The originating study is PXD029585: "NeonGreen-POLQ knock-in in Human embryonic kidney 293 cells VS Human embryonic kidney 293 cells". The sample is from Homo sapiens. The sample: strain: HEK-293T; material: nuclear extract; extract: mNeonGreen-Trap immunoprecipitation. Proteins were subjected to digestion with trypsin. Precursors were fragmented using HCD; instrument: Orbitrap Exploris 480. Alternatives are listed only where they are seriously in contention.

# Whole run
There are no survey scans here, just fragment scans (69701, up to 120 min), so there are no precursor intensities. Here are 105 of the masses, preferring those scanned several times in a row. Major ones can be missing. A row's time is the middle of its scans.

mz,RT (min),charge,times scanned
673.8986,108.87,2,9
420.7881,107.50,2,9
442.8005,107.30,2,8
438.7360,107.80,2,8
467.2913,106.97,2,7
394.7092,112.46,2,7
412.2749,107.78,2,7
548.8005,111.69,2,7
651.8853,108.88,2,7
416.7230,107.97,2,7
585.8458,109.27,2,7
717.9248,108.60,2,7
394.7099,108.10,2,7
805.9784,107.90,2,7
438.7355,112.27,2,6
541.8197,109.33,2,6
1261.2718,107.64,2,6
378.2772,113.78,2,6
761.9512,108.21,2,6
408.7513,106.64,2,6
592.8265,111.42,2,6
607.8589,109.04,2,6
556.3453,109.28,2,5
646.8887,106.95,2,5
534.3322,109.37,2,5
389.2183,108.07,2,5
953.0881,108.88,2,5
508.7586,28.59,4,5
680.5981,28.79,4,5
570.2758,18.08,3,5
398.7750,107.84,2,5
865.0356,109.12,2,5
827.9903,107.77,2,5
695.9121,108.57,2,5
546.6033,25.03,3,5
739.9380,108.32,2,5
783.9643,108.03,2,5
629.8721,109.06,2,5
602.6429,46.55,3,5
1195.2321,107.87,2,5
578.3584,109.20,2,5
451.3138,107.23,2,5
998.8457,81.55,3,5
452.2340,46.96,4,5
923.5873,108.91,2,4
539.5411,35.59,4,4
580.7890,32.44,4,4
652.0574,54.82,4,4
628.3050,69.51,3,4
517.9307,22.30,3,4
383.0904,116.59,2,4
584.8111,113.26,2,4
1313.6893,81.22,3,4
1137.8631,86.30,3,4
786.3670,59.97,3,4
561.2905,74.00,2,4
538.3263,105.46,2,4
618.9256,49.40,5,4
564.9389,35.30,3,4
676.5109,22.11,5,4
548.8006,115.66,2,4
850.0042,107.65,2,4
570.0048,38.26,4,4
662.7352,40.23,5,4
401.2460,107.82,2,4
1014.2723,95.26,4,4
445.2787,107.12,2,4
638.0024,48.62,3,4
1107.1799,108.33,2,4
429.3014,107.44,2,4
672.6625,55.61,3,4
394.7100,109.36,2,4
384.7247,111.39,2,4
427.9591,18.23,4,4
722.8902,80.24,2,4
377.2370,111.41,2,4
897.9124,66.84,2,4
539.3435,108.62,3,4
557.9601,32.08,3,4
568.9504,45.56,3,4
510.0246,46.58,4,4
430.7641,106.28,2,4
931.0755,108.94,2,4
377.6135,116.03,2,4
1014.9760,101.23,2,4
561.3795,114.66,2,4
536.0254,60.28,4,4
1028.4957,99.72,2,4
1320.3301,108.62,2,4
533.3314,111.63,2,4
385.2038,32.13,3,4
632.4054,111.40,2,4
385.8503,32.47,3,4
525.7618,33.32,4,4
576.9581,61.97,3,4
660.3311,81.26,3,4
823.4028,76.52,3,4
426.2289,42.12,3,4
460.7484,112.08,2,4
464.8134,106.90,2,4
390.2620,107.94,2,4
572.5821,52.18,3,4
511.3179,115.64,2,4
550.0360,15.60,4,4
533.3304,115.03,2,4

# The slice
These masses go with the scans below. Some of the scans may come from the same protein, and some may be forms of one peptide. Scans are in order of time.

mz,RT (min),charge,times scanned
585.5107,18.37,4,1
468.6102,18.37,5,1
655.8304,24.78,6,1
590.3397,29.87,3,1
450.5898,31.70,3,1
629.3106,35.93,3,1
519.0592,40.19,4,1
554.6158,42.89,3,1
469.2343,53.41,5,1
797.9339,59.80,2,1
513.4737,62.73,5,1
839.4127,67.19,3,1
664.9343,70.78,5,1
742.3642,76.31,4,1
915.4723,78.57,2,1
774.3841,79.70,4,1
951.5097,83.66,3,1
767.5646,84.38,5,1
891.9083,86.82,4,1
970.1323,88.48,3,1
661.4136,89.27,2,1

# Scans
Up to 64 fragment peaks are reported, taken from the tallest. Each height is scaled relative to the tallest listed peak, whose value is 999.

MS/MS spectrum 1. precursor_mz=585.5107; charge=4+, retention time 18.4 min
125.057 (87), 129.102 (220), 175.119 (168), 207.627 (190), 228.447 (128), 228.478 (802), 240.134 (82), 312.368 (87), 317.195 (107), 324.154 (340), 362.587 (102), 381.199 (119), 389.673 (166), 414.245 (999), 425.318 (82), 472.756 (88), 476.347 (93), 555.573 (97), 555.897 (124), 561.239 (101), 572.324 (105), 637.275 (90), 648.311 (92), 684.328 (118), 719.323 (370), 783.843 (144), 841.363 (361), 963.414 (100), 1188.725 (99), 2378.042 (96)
Interpretation: SRHHEMPREYNEDEDPAAR - 0.99
Protein: Protein Red (IK, Q13123)
Fragment assignments:
175.12: y1
207.63: y4^2+
240.13: int PAA
317.20: y3
324.15: b5^2+
381.20: b3
389.67: b6^2+
414.25: y4
561.24: b13^3+
719.32: b11^2+
783.84: b12^2+
841.36: b13^2+
963.41: b15^2+

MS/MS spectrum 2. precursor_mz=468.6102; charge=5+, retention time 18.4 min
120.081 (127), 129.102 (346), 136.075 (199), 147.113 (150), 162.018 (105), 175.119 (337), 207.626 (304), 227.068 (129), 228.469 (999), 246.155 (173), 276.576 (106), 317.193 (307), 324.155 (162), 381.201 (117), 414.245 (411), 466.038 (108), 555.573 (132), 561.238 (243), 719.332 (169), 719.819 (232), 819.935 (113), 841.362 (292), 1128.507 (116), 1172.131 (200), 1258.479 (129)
The same neutral mass as scan 1, in a different charge state and at about the same time. Shared peaks include that scan's b5^2+, b11^2+, b13^2+, b13^3+, y1, y3, y4 and y4^2+.
Interpretation: SRHHEMPREYNEDEDPAAR - 0.90
Protein: Protein Red (IK, Q13123)
Fragment assignments:
136.08: Y immonium
175.12: y1
207.63: y4^2+
246.16: y2
317.19: y3
324.16: b5^2+
381.20: b3
414.25: y4
561.24: b13^3+
719.33: b11^2+
841.36: b13^2+

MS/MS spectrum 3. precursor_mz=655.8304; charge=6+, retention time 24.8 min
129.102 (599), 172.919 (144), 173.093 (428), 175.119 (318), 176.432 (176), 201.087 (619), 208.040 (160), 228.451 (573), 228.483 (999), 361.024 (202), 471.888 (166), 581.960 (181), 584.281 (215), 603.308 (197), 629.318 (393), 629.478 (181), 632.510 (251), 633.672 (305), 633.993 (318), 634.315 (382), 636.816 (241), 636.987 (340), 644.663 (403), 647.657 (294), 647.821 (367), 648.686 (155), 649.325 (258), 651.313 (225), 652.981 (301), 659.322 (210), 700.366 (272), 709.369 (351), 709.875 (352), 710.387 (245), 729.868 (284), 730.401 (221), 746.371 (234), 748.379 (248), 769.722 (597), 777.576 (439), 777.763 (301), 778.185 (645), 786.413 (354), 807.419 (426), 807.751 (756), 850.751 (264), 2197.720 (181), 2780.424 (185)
Interpretation: no reliable match

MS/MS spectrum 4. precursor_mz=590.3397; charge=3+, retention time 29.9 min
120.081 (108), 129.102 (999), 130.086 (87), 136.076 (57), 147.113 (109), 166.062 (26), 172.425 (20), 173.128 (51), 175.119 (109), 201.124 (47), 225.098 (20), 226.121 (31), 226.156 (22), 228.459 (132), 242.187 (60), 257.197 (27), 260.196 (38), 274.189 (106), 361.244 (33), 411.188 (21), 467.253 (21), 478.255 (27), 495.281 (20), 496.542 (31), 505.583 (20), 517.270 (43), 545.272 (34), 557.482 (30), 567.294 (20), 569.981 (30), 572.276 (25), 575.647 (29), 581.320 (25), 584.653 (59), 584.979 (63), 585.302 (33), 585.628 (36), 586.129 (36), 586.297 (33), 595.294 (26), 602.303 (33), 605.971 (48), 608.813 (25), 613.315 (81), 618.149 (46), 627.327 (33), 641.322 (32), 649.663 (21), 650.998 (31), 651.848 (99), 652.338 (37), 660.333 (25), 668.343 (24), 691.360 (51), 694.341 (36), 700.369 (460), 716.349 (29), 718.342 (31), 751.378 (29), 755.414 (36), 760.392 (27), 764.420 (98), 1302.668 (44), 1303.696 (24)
Interpretation: LKKPPTDEELKETIK - 0.99
Protein: Protein DEK (DEK, P35659)
Fragment assignments:
129.10: y1-H2O
130.09: y1-NH3
147.11: y1
242.19: b2
260.20: y2
274.19: b5-NH3^2+
361.24: y3
411.19: int PPTD
467.25: y12^3+
495.28: y8^2+
651.85: y11^2+
691.36: y12-H2O^2+
700.37: y12^2+
755.41: b13^2+
764.42: y13^2+
1302.67: y11

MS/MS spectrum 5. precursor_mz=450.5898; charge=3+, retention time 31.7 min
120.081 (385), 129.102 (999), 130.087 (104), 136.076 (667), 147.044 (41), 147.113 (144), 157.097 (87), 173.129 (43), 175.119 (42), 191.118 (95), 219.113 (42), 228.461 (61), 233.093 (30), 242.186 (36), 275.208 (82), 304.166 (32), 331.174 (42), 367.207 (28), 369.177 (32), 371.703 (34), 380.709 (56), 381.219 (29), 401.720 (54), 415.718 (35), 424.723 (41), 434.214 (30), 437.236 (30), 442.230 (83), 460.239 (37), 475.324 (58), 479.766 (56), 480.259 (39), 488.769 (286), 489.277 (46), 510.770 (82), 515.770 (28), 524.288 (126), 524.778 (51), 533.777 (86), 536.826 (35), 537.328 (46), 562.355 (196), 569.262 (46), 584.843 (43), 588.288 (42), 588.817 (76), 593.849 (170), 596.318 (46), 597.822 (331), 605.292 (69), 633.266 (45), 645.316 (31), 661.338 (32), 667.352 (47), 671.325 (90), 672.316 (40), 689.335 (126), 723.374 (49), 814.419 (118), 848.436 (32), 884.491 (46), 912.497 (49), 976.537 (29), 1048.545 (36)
Interpretation: YNRPGTVSSLKK - 0.99
Protein: Protein DEK (DEK, P35659)
Fragment assignments:
129.10: y1-H2O
130.09: y1-NH3
136.08: Y immonium
147.11: y1
275.21: y2
434.21: b3
442.23: int PGTVS
475.32: y4
536.83: y10^2+
537.33: y10^2+ isotope
562.36: y5
584.84: y11-H2O^2+
588.29: b5
593.85: y11^2+
661.34: a6
671.33: b6-H2O
689.34: b6

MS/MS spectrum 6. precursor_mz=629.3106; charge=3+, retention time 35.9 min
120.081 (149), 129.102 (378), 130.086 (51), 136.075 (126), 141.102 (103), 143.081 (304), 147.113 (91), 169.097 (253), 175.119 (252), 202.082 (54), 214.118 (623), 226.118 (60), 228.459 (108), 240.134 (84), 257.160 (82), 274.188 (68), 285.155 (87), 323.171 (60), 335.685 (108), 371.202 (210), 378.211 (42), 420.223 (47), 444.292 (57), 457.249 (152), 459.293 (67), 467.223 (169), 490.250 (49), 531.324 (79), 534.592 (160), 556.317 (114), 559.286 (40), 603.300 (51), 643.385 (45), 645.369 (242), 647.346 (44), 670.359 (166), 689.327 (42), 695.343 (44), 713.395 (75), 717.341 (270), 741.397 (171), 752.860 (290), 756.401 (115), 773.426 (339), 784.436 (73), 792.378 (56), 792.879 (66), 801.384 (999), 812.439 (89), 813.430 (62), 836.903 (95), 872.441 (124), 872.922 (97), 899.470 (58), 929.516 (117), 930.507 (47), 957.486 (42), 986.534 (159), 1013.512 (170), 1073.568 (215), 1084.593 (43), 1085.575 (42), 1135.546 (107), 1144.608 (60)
Interpretation: AAAAPAGGNPEQRLDYER - 0.99
Protein: Male-specific lethal 1 homolog (MSL1, Q68DK7)
Fragment assignments:
136.08: Y immonium
141.10: int AP-CO
143.08: b2
169.10: int AP
175.12: y1
214.12: b3
226.12: int PAG
240.13: int AAP
257.16: a4
285.16: b4
467.22: y3
490.25: y7^2+
603.30: y9^2+
717.34: y12^2+
752.86: y13^2+
792.38: y14-H2O^2+
792.88: y14-NH3^2+
801.38: y14^2+
836.90: y15^2+
Looks chimeric with: RSVNVNAASGGVQNSGIVR (3+), giving y2 274.19, y4 444.29, b4 457.25, y5 531.32, b5 556.32, y6 645.37, b6 670.36, b7 741.40, y7 773.43, b8 812.44, b9 899.47, y9 929.52, y10 986.53, b11 1013.51, y11 1073.57, y12 1144.61

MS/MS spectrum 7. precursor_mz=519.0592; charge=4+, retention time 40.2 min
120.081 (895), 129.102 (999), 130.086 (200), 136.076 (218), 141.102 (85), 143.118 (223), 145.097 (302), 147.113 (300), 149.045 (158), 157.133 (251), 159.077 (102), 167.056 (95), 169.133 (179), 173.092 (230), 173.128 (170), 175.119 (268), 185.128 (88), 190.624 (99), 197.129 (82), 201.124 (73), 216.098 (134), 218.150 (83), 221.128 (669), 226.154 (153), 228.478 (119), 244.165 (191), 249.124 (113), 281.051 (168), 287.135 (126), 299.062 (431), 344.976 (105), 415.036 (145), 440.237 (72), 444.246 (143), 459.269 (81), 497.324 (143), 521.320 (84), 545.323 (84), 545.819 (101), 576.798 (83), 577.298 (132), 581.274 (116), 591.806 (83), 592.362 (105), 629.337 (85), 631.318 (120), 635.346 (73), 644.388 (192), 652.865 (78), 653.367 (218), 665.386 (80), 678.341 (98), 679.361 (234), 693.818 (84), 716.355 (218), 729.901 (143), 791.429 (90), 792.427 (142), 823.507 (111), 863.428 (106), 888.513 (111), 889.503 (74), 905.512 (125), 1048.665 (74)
Interpretation: RILNFLMHPKPSGKPLPK - 0.90
Protein: Protein DEK (DEK, P35659)
Fragment assignments:
120.08: F immonium
129.10: y1-H2O
130.09: y1-NH3
147.11: y1
226.15: y2-H2O
244.17: y2
497.32: b4
644.39: b5
665.39: b11-H2O^2+
823.51: y8
888.51: b7
1048.67: y10
Looks chimeric with: TFSQALLLTHHQR (3+), giving y1 175.12, b2 249.12, y3 440.24, y4 577.30, y5 678.34, y6 791.43

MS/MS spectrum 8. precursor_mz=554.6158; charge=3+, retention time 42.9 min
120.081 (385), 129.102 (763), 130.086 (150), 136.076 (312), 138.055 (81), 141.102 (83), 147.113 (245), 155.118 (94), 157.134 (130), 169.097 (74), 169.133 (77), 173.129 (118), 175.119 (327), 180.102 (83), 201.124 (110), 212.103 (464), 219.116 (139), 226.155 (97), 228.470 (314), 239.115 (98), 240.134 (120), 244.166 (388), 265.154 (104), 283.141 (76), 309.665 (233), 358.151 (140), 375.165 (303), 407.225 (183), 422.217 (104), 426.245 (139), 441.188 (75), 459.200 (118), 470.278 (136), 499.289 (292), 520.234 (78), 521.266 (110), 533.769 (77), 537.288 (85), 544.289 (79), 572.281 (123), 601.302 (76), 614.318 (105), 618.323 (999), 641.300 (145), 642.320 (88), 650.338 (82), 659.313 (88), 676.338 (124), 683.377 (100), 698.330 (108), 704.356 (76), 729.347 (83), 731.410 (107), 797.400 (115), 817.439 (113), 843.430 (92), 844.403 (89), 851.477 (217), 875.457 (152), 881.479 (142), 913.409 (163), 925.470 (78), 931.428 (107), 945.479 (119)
Interpretation: GYHTLSQGSLPNYPK - 0.99
Protein: tRNA (cytosine(34)-C(5))-methyltransferase, mitochondrial (NSUN3, Q9H649)
Fragment assignments:
129.10: y1-H2O
130.09: y1-NH3
136.08: Y immonium
147.11: y1
226.16: y2-H2O
244.17: y2
309.67: y5^2+
358.15: b3
375.17: int PNY
407.23: y3
441.19: b4-H2O
459.20: b4
521.27: y4
544.29: a5
572.28: b5
601.30: y5-NH3
618.32: y5
641.30: b6-H2O
659.31: b6
731.41: y6
844.40: b8
875.46: y8
913.41: b9-H2O
931.43: b9

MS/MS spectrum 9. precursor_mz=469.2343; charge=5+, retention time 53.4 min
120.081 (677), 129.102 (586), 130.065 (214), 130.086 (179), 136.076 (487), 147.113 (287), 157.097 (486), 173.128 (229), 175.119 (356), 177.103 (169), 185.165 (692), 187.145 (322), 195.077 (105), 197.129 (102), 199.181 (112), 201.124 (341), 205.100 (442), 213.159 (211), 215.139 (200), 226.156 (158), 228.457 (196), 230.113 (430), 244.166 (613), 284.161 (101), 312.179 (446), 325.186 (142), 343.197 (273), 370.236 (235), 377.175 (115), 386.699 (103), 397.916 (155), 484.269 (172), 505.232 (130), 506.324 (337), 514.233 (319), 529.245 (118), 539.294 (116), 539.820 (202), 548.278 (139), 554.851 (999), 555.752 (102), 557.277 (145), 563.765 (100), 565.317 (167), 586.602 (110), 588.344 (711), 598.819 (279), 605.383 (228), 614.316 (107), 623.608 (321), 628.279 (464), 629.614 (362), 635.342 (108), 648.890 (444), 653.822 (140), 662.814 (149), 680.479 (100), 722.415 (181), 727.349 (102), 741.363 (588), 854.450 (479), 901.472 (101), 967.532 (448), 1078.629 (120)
Interpretation: VEDFNRHLDTLTEHYDIPK - 0.90
Protein: Protein FAM32A (FAM32A, Q9Y421)
Fragment assignments:
120.08: F immonium
129.10: y1-H2O
130.09: y1-NH3
136.08: Y immonium
147.11: y1
201.12: a2
226.16: y2-H2O
244.17: y2
386.70: y6^2+
563.77: b9^2+
635.34: y5

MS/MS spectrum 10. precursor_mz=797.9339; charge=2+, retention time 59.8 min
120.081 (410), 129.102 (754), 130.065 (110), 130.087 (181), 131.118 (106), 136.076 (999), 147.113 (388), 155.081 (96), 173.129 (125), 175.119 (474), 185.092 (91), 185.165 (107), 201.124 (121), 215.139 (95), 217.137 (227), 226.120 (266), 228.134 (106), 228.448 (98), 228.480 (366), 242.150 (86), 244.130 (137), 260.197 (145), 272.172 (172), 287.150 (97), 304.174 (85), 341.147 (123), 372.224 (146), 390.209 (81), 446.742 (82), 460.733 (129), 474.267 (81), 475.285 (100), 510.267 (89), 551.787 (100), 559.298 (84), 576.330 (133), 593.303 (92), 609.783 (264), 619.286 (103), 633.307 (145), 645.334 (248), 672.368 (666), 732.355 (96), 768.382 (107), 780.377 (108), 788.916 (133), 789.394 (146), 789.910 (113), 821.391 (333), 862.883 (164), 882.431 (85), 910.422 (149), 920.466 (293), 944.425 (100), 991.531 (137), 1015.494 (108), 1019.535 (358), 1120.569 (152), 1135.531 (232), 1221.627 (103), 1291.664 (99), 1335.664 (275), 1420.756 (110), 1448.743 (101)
Interpretation: FRGPFTDVVTTNLK - 0.99
Protein: Vesicle-associated membrane protein-associated protein B/C (VAPB, O95292)
Fragment assignments:
120.08: F immonium
129.10: y1-H2O
130.09: y1-NH3
147.11: y1
260.20: y2
287.15: b2-NH3
304.17: b2
460.73: b8^2+
475.29: y4
510.27: b9^2+
551.79: b10-H2O^2+
559.30: y5-NH3
576.33: y5
788.92: parent-H2O^2+
821.39: b7
920.47: b8
991.53: a9
1019.54: b9
1120.57: b10
1221.63: b11
1291.66: y12
1335.66: b12
1420.76: a13
1448.74: b13

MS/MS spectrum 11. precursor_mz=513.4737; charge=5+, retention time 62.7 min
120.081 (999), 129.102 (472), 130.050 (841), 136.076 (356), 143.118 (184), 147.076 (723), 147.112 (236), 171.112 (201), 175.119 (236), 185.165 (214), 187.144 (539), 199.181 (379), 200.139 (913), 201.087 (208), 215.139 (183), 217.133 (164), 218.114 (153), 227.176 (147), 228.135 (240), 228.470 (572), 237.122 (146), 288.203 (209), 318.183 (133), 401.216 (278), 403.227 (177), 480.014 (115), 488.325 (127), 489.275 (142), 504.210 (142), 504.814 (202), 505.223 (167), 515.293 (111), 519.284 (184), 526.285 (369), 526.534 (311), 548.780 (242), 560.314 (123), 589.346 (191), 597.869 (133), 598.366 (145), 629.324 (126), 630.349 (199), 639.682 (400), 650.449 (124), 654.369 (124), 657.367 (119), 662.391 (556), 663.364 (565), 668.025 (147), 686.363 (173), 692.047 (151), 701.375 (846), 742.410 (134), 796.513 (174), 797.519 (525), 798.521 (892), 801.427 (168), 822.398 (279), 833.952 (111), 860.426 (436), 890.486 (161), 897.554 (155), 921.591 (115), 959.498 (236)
Interpretation: TYRPLNDVHIKDITIHANPFAQ - 0.90
Protein: Peptidyl-prolyl cis-trans isomerase-like 3 (PPIL3, Q9H2H8)
Fragment assignments:
120.08: F immonium
130.05: y1-NH3
136.08: Y immonium
147.08: y1
201.09: y2-NH3
218.11: y2
237.12: a2
548.78: b9^2+
639.68: b16^3+
663.36: b17^3+
701.38: b18^3+
833.95: b14^2+
860.43: b7
890.49: b15^2+
959.50: b8

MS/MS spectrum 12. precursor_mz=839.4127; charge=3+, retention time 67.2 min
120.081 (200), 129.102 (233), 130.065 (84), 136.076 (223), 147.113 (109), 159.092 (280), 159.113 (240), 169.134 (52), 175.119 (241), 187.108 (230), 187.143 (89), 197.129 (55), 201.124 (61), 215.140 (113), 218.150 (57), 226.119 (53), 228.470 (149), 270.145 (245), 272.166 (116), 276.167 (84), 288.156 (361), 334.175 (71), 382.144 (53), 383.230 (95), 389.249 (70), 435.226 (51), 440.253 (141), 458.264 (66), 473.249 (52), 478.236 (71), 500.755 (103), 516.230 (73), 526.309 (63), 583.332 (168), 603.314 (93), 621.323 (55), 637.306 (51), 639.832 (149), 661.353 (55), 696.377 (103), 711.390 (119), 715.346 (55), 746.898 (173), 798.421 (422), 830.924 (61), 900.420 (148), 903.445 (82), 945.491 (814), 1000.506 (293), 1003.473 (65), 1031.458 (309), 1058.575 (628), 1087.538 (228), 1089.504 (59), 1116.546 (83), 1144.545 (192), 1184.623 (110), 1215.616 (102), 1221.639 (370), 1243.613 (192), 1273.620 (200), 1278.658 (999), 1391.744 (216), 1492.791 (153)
Interpretation: SQERDNLGMLVWSPNQNLSEAK - 0.90
Protein: REST corepressor 1 (RCOR1, Q9UKL0)
Fragment assignments:
129.10: y1-H2O
147.11: y1
159.09: W immonium
201.12: y2-NH3
218.15: y2
500.76: y9^2+
516.23: b9^2+
637.31: y11^2+
661.35: y6
715.35: b12^2+
900.42: b8
903.45: y8
1000.51: y9
1031.46: b9
1087.54: y10
1116.55: a10
1144.55: b10
1215.62: a11
1243.61: b11
1273.62: y11
Looks chimeric with: SVTLGYLFSQGHLTR (2+), giving y1 175.12, b2 187.11, y2 276.17, b3 288.16, y3 389.25, b5 458.26, y4 526.31, y5 583.33, b6 621.32, y6 711.39, y7 798.42, y8 945.49, y9 1058.58, y10 1221.64, y11 1278.66, y12 1391.74, y13 1492.79

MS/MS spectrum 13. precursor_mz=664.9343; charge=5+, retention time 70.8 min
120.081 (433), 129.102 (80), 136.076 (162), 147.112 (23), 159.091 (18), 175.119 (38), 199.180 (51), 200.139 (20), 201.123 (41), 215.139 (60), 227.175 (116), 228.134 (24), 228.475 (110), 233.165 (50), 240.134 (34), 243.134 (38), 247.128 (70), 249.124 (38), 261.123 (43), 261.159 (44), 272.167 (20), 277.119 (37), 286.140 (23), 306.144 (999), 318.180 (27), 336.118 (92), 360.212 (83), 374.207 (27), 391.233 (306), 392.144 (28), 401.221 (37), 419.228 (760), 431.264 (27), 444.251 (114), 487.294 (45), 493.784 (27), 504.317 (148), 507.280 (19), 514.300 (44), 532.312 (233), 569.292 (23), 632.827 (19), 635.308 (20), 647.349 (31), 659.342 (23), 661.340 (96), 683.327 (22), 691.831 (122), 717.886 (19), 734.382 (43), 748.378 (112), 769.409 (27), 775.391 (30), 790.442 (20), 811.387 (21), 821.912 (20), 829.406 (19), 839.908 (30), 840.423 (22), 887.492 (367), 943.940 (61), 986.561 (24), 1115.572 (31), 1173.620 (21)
Interpretation: LEEKKPPEADMNIFEDIGDYVPSTTKTPR - 0.99
Protein: Protein Red (IK, Q13123)
Fragment assignments:
120.08: F immonium
136.08: Y immonium
175.12: y1
215.14: a2
243.13: b2
272.17: y2
286.14: int DIG
336.12: int GDY
392.14: int FED
444.25: y8^2+
493.78: y9^2+
569.29: b10^2+
632.83: y11^2+
661.34: y12^2+
683.33: b12-NH3^2+
691.83: b12^2+
717.89: y13^2+
748.38: b13^2+
775.39: y14^2+
790.44: y7
821.91: b14^2+
839.91: y15^2+
887.49: y8
943.94: b16^2+
986.56: y9

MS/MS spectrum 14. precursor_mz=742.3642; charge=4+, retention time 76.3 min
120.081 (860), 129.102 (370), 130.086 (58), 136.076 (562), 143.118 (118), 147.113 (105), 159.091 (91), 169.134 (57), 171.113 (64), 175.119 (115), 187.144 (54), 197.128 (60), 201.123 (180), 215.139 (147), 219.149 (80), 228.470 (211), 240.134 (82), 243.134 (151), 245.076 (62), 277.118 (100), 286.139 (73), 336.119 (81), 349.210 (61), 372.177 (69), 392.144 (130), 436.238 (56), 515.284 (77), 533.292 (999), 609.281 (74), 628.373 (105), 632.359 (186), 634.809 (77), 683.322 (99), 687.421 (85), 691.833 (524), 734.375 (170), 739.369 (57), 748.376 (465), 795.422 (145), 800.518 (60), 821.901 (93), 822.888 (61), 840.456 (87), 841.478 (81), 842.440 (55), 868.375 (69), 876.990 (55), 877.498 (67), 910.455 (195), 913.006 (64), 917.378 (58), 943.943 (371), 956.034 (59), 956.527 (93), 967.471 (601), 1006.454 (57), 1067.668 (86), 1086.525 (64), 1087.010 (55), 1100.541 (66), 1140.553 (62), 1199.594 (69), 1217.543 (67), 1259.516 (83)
Relative to scan 13, this peptide measures about 354.21 Da lighter. Shared peaks include that scan's b2, b12^2+, b13^2+, b14^2+ and b16^2+. Moved by the same mass: scan 13's y7 to 436.24 (y4 here), y8 to 533.29 (y5 here), y9 to 632.36 (y6 here).
Interpretation: LEEKKPPEADMNIFEDIGDYVPSTTK - 0.99
Protein: Protein Red (IK, Q13123)
Fragment assignments:
120.08: F immonium
129.10: y1-H2O
130.09: y1-NH3
136.08: Y immonium
143.12: int IG-CO
147.11: y1
169.13: int VP-CO
171.11: int IG
197.13: int VP
215.14: a2
243.13: b2
245.08: int ED
277.12: int FE
286.14: int DIG
336.12: int GDY
349.21: y3
372.18: b3
392.14: int FED
436.24: y4
515.28: y5-H2O
533.29: y5
628.37: b5
632.36: y6
634.81: b11^2+
683.32: b12-NH3^2+
691.83: b12^2+
739.37: b13-H2O^2+
748.38: b13^2+
795.42: y7
821.90: b14^2+
910.46: y8
943.94: b16^2+
967.47: y9
1086.53: b19^2+

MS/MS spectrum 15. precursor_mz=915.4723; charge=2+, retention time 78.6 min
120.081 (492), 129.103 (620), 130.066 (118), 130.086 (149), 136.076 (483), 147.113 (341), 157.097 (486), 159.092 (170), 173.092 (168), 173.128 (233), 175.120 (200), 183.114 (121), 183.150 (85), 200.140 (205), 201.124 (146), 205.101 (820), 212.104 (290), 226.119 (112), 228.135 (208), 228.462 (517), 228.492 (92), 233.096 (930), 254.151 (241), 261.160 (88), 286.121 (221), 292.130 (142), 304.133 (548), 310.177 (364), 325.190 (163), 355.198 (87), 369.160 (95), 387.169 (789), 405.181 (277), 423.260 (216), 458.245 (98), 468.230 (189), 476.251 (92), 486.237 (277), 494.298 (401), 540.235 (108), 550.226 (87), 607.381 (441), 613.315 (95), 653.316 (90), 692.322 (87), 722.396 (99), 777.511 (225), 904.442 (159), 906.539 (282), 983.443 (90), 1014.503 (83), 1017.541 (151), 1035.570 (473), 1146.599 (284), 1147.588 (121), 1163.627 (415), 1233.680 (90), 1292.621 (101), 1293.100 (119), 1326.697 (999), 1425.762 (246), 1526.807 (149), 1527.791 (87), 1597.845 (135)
Interpretation: TMATVYQEEGILALYK - 0.99
Protein: Mitochondrial 2-oxodicarboxylate carrier (SLC25A21, Q9BQT8)
Fragment assignments:
129.10: y1-H2O
130.09: y1-NH3
136.08: Y immonium
147.11: y1
173.09: int AT
173.13: int TV-CO
183.11: int TV-H2O
201.12: int TV
205.10: a2
233.10: b2
286.12: b3-H2O
292.13: int YQ
304.13: b3
310.18: y2
387.17: b4-H2O
405.18: b4
423.26: y3
486.24: b5-H2O
494.30: y4
607.38: y5
906.54: y8
1035.57: y9
1146.60: y10-NH3
1163.63: y10
1326.70: y11
1425.76: y12
1526.81: y13
1597.85: y14

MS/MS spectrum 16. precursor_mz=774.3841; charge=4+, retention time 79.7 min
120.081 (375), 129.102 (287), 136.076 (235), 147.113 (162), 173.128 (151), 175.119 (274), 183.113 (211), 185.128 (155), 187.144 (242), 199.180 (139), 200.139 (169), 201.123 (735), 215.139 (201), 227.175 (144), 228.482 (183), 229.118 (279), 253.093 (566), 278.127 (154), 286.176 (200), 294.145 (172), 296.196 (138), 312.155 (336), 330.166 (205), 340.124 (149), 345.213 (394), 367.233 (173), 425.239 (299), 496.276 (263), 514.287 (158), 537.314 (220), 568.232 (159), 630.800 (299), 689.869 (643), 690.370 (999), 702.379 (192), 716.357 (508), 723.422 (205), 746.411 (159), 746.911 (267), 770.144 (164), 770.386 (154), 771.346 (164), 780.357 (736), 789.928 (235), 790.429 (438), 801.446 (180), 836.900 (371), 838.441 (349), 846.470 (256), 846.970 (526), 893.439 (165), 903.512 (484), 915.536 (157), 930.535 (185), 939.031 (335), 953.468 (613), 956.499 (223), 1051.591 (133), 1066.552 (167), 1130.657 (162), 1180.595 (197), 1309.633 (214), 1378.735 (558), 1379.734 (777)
Interpretation: DHSVEPLRDPNPSDLLENLDDSVFSKR - 0.99
Protein: Male-specific lethal 1 homolog (MSL1, Q68DK7)
Fragment assignments:
120.08: F immonium
175.12: y1
253.09: b2
340.12: b3
537.31: y4
568.23: b5
630.80: b11^2+
771.35: b14-H2O^2+
780.36: b14^2+
836.90: b15^2+
838.44: y7
893.44: b16^2+
953.47: y8
1066.55: y9
1180.60: y10
1309.63: y11
Looks chimeric with: EVTLALLSLPETHLVTQQPTK (3+), giving y1 147.11, b2 229.12, b3 330.17, y3 345.21, b5 514.29, y6 702.38, y7 801.45, y9 1051.59, y12 1378.74

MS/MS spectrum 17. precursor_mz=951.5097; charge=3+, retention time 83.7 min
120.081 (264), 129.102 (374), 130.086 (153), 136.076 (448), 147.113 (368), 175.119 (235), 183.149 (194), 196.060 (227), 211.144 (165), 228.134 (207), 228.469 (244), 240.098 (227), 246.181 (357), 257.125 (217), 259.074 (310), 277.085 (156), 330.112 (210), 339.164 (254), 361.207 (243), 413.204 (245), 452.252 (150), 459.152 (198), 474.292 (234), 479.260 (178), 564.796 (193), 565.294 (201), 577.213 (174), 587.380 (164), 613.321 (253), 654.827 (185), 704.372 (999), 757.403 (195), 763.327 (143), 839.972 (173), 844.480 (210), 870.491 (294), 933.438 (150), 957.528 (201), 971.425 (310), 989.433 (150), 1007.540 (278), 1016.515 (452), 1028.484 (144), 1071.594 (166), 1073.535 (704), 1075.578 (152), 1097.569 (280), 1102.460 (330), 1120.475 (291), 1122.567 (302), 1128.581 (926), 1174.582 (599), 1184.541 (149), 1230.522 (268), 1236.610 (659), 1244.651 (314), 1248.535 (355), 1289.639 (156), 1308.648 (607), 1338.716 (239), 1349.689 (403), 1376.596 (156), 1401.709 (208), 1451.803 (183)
Interpretation: IRMENILSGNPLLNLTGPSQPQANFK - 0.99
Protein: Spliceosome-associated protein CWC15 homolog (CWC15, Q9P013)
Fragment assignments:
120.08: F immonium
129.10: y1-H2O
130.09: y1-NH3
147.11: y1
257.13: b4-NH3^2+
479.26: y4
564.80: b10^2+
565.29: b10^2+ isotope
613.32: b11^2+
704.37: y6
757.40: b6
839.97: b15^2+
870.49: b7
1016.52: y9
1073.54: y10
1128.58: b10
1174.58: y11
1338.72: b12
1401.71: y13
1451.80: b13
Looks chimeric with: EM(ox)AEIRDQMQQQLNDYEQLLDVK (3+), giving y2 246.18, b2 277.09, y3 361.21, y4 474.29, y7 844.48, b8 989.43, y8 1007.54, b9 1120.48, y9 1122.57, y10 1236.61, b10 1248.54, y11 1349.69, b11 1376.60

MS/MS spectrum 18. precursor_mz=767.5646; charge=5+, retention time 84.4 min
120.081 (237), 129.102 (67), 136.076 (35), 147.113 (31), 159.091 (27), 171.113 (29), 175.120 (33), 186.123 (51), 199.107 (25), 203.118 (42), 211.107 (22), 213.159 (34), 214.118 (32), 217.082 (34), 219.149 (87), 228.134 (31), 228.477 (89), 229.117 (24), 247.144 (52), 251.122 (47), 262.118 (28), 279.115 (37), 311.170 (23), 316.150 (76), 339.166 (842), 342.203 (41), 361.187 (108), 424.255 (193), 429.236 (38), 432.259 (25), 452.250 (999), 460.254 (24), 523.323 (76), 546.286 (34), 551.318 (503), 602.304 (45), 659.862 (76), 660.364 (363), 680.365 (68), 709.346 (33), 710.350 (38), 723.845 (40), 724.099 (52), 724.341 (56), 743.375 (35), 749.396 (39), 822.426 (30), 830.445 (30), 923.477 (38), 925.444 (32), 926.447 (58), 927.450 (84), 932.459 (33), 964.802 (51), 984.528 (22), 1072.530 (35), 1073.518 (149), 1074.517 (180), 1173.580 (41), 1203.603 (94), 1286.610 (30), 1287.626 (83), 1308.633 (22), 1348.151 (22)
Interpretation: FMVQSMFAPTDTSDMEAVWKEAKPEDLMDSKLR - 0.90
Protein: Vesicle-associated membrane protein-associated protein B/C (VAPB, O95292)
Fragment assignments:
120.08: F immonium
159.09: W immonium
175.12: y1
251.12: a2
279.12: b2
602.30: y10^2+
749.40: y6
830.45: y14^2+
923.48: y15^2+
964.80: y25^3+
1203.60: y10
Looks chimeric with: VFNVFCLYGNVEK (2+), giving y1 147.11, b2 247.14, b3 361.19, b4 460.25, y5 546.29, y6 709.35, y8 925.44

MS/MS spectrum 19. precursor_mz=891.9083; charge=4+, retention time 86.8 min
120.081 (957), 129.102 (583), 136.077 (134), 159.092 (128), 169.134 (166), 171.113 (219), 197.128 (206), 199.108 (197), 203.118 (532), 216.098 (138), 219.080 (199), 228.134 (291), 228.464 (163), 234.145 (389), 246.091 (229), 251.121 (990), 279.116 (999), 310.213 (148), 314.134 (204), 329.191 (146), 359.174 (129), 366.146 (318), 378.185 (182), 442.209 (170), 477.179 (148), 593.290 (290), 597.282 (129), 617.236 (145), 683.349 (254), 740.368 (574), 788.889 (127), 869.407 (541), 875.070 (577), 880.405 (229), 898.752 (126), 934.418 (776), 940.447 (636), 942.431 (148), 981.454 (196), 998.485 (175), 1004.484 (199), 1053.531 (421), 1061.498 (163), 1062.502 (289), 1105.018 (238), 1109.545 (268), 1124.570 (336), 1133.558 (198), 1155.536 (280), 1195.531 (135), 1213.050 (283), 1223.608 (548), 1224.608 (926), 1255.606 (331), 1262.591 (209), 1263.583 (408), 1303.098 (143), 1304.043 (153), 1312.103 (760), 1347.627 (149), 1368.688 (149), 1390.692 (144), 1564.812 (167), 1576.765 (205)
Against scan 18, the neutral mass is about 269.18 Da lighter. The peaks in common include that scan's b2. Moved by the same mass, divided by the ion's charge: scan 18's y10 to 934.42 (y8 here), y15^2+ to 788.89 (y13^2+ here), y25^3+ to 875.07 (y23^3+ here).
Interpretation: FMVQSMFAPTDTSDMEAVWKEAKPEDLMDSK - 0.99
Protein: Vesicle-associated membrane protein-associated protein B/C (VAPB, O95292)
Fragment assignments:
120.08: F immonium
129.10: y1-H2O
159.09: W immonium
171.11: int AV
199.11: int PT
216.10: int QS
219.08: int SM
228.13: int VQ
234.15: y2
251.12: a2
279.12: b2
314.13: int PTD
359.17: int MVQ
366.15: int SMF
378.19: b3
593.29: y5
788.89: y13^2+
875.07: y23^3+
898.75: y24^3+
934.42: y8
942.43: b8
1061.50: y18^2+
1062.50: y9
1105.02: y19^2+
1133.56: y10
1155.54: y20^2+
1213.05: y21^2+
1262.59: y11
1263.58: y22^2+
1303.10: y23-H2O^2+
1312.10: y23^2+
1347.63: y24^2+
1390.69: y12
1576.77: y13

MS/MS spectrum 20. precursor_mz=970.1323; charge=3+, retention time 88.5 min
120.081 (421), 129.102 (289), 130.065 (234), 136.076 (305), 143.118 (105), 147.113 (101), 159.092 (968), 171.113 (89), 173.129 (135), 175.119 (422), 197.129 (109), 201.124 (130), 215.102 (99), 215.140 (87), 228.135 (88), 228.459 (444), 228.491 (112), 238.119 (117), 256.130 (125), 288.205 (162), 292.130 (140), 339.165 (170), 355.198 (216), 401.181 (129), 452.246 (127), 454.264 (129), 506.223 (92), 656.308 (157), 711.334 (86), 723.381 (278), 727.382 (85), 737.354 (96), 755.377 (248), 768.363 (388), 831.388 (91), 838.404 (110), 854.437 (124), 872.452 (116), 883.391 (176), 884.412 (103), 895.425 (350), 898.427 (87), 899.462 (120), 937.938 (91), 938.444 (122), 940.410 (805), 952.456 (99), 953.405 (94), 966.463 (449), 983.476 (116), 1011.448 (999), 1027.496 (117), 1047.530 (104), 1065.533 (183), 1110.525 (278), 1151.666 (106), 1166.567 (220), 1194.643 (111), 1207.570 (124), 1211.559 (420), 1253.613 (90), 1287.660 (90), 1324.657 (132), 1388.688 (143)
Interpretation: no reliable match

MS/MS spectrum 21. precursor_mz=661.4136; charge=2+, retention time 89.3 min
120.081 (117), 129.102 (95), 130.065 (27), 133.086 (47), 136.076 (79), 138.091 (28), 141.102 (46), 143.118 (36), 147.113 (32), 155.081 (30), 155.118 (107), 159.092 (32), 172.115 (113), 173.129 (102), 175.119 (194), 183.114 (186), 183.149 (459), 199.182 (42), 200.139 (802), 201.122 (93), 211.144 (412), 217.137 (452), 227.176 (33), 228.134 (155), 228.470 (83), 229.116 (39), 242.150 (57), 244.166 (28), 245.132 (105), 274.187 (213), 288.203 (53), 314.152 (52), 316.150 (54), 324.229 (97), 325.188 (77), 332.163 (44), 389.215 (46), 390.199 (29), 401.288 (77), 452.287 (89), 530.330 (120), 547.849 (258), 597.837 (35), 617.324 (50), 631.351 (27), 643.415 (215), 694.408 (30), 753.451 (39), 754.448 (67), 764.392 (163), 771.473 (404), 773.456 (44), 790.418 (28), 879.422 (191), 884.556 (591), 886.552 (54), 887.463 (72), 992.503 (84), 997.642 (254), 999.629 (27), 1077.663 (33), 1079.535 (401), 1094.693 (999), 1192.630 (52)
Interpretation: NLPLLQIELLR - 0.99
Protein: tRNA (cytosine(34)-C(5))-methyltransferase, mitochondrial (NSUN3, Q9H649)
Fragment assignments:
175.12: y1
183.15: int LP-CO
199.18: int LL-CO
200.14: a2
211.14: int LP
227.18: int LL
228.13: b2
242.15: int LQ
288.20: y2
324.23: int LPL
325.19: b3
401.29: y3
452.29: int PLLQ
530.33: y4
547.85: y9^2+
643.42: y5
754.45: y6-NH3
771.47: y6
884.56: y7
997.64: y8
1077.66: y9-NH3
1094.69: y9
Looks chimeric with: MLSLDFLDDVR (2+), giving b2 245.13, y2 274.19, b3 332.16, y3 389.22, y5 617.32, y6 764.39, y7 879.42, y8 992.50, y9 1079.54

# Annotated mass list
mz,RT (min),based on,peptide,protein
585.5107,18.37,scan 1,SRHHEMPREYNEDEDPAAR,IK
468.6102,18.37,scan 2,SRHHEMPREYNEDEDPAAR,IK
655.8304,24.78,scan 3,unassigned,-
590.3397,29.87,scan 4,LKKPPTDEELKETIK,DEK
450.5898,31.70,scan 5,YNRPGTVSSLKK,DEK
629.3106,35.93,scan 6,AAAAPAGGNPEQRLDYER,MSL1
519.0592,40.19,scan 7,RILNFLMHPKPSGKPLPK,DEK
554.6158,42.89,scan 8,GYHTLSQGSLPNYPK,NSUN3
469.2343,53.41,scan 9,VEDFNRHLDTLTEHYDIPK,FAM32A
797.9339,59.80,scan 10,FRGPFTDVVTTNLK,VAPB
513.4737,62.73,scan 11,TYRPLNDVHIKDITIHANPFAQ,PPIL3
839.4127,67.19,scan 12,SQERDNLGMLVWSPNQNLSEAK,RCOR1
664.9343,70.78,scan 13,LEEKKPPEADMNIFEDIGDYVPSTTKTPR,IK
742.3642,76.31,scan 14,LEEKKPPEADMNIFEDIGDYVPSTTK,IK
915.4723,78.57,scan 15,TMATVYQEEGILALYK,SLC25A21
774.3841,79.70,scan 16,DHSVEPLRDPNPSDLLENLDDSVFSKR,MSL1
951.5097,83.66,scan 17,IRMENILSGNPLLNLTGPSQPQANFK,CWC15
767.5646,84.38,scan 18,FMVQSMFAPTDTSDMEAVWKEAKPEDLMDSKLR,VAPB
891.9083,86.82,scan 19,FMVQSMFAPTDTSDMEAVWKEAKPEDLMDSK,VAPB
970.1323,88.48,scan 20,unassigned,-
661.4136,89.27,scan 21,NLPLLQIELLR,NSUN3

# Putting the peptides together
- Scans 1, 2, 13 and 14: 3 peptides of Protein Red (IK, Q13123). These scans cover residues 55-73 and 306-334 of its 557 residues.
- Scans 4, 5 and 7: 3 peptides of Protein DEK (DEK, P35659). These scans cover residues 114-125, 178-195 and 316-330 of its 375 residues.
- Scans 6 and 16: 2 peptides of Male-specific lethal 1 homolog (MSL1, Q68DK7). These scans cover residues 10-27 and 480-506 of its 614 residues.
- Scans 8 and 21: 2 peptides of tRNA (cytosine(34)-C(5))-methyltransferase, mitochondrial (NSUN3, Q9H649). These scans cover residues 73-87 and 238-248 of its 340 residues.
- Scans 10, 18 and 19: 3 peptides of Vesicle-associated membrane protein-associated protein B/C (VAPB, O95292). These scans cover residues 18-31 and 88-120 of its 243 residues.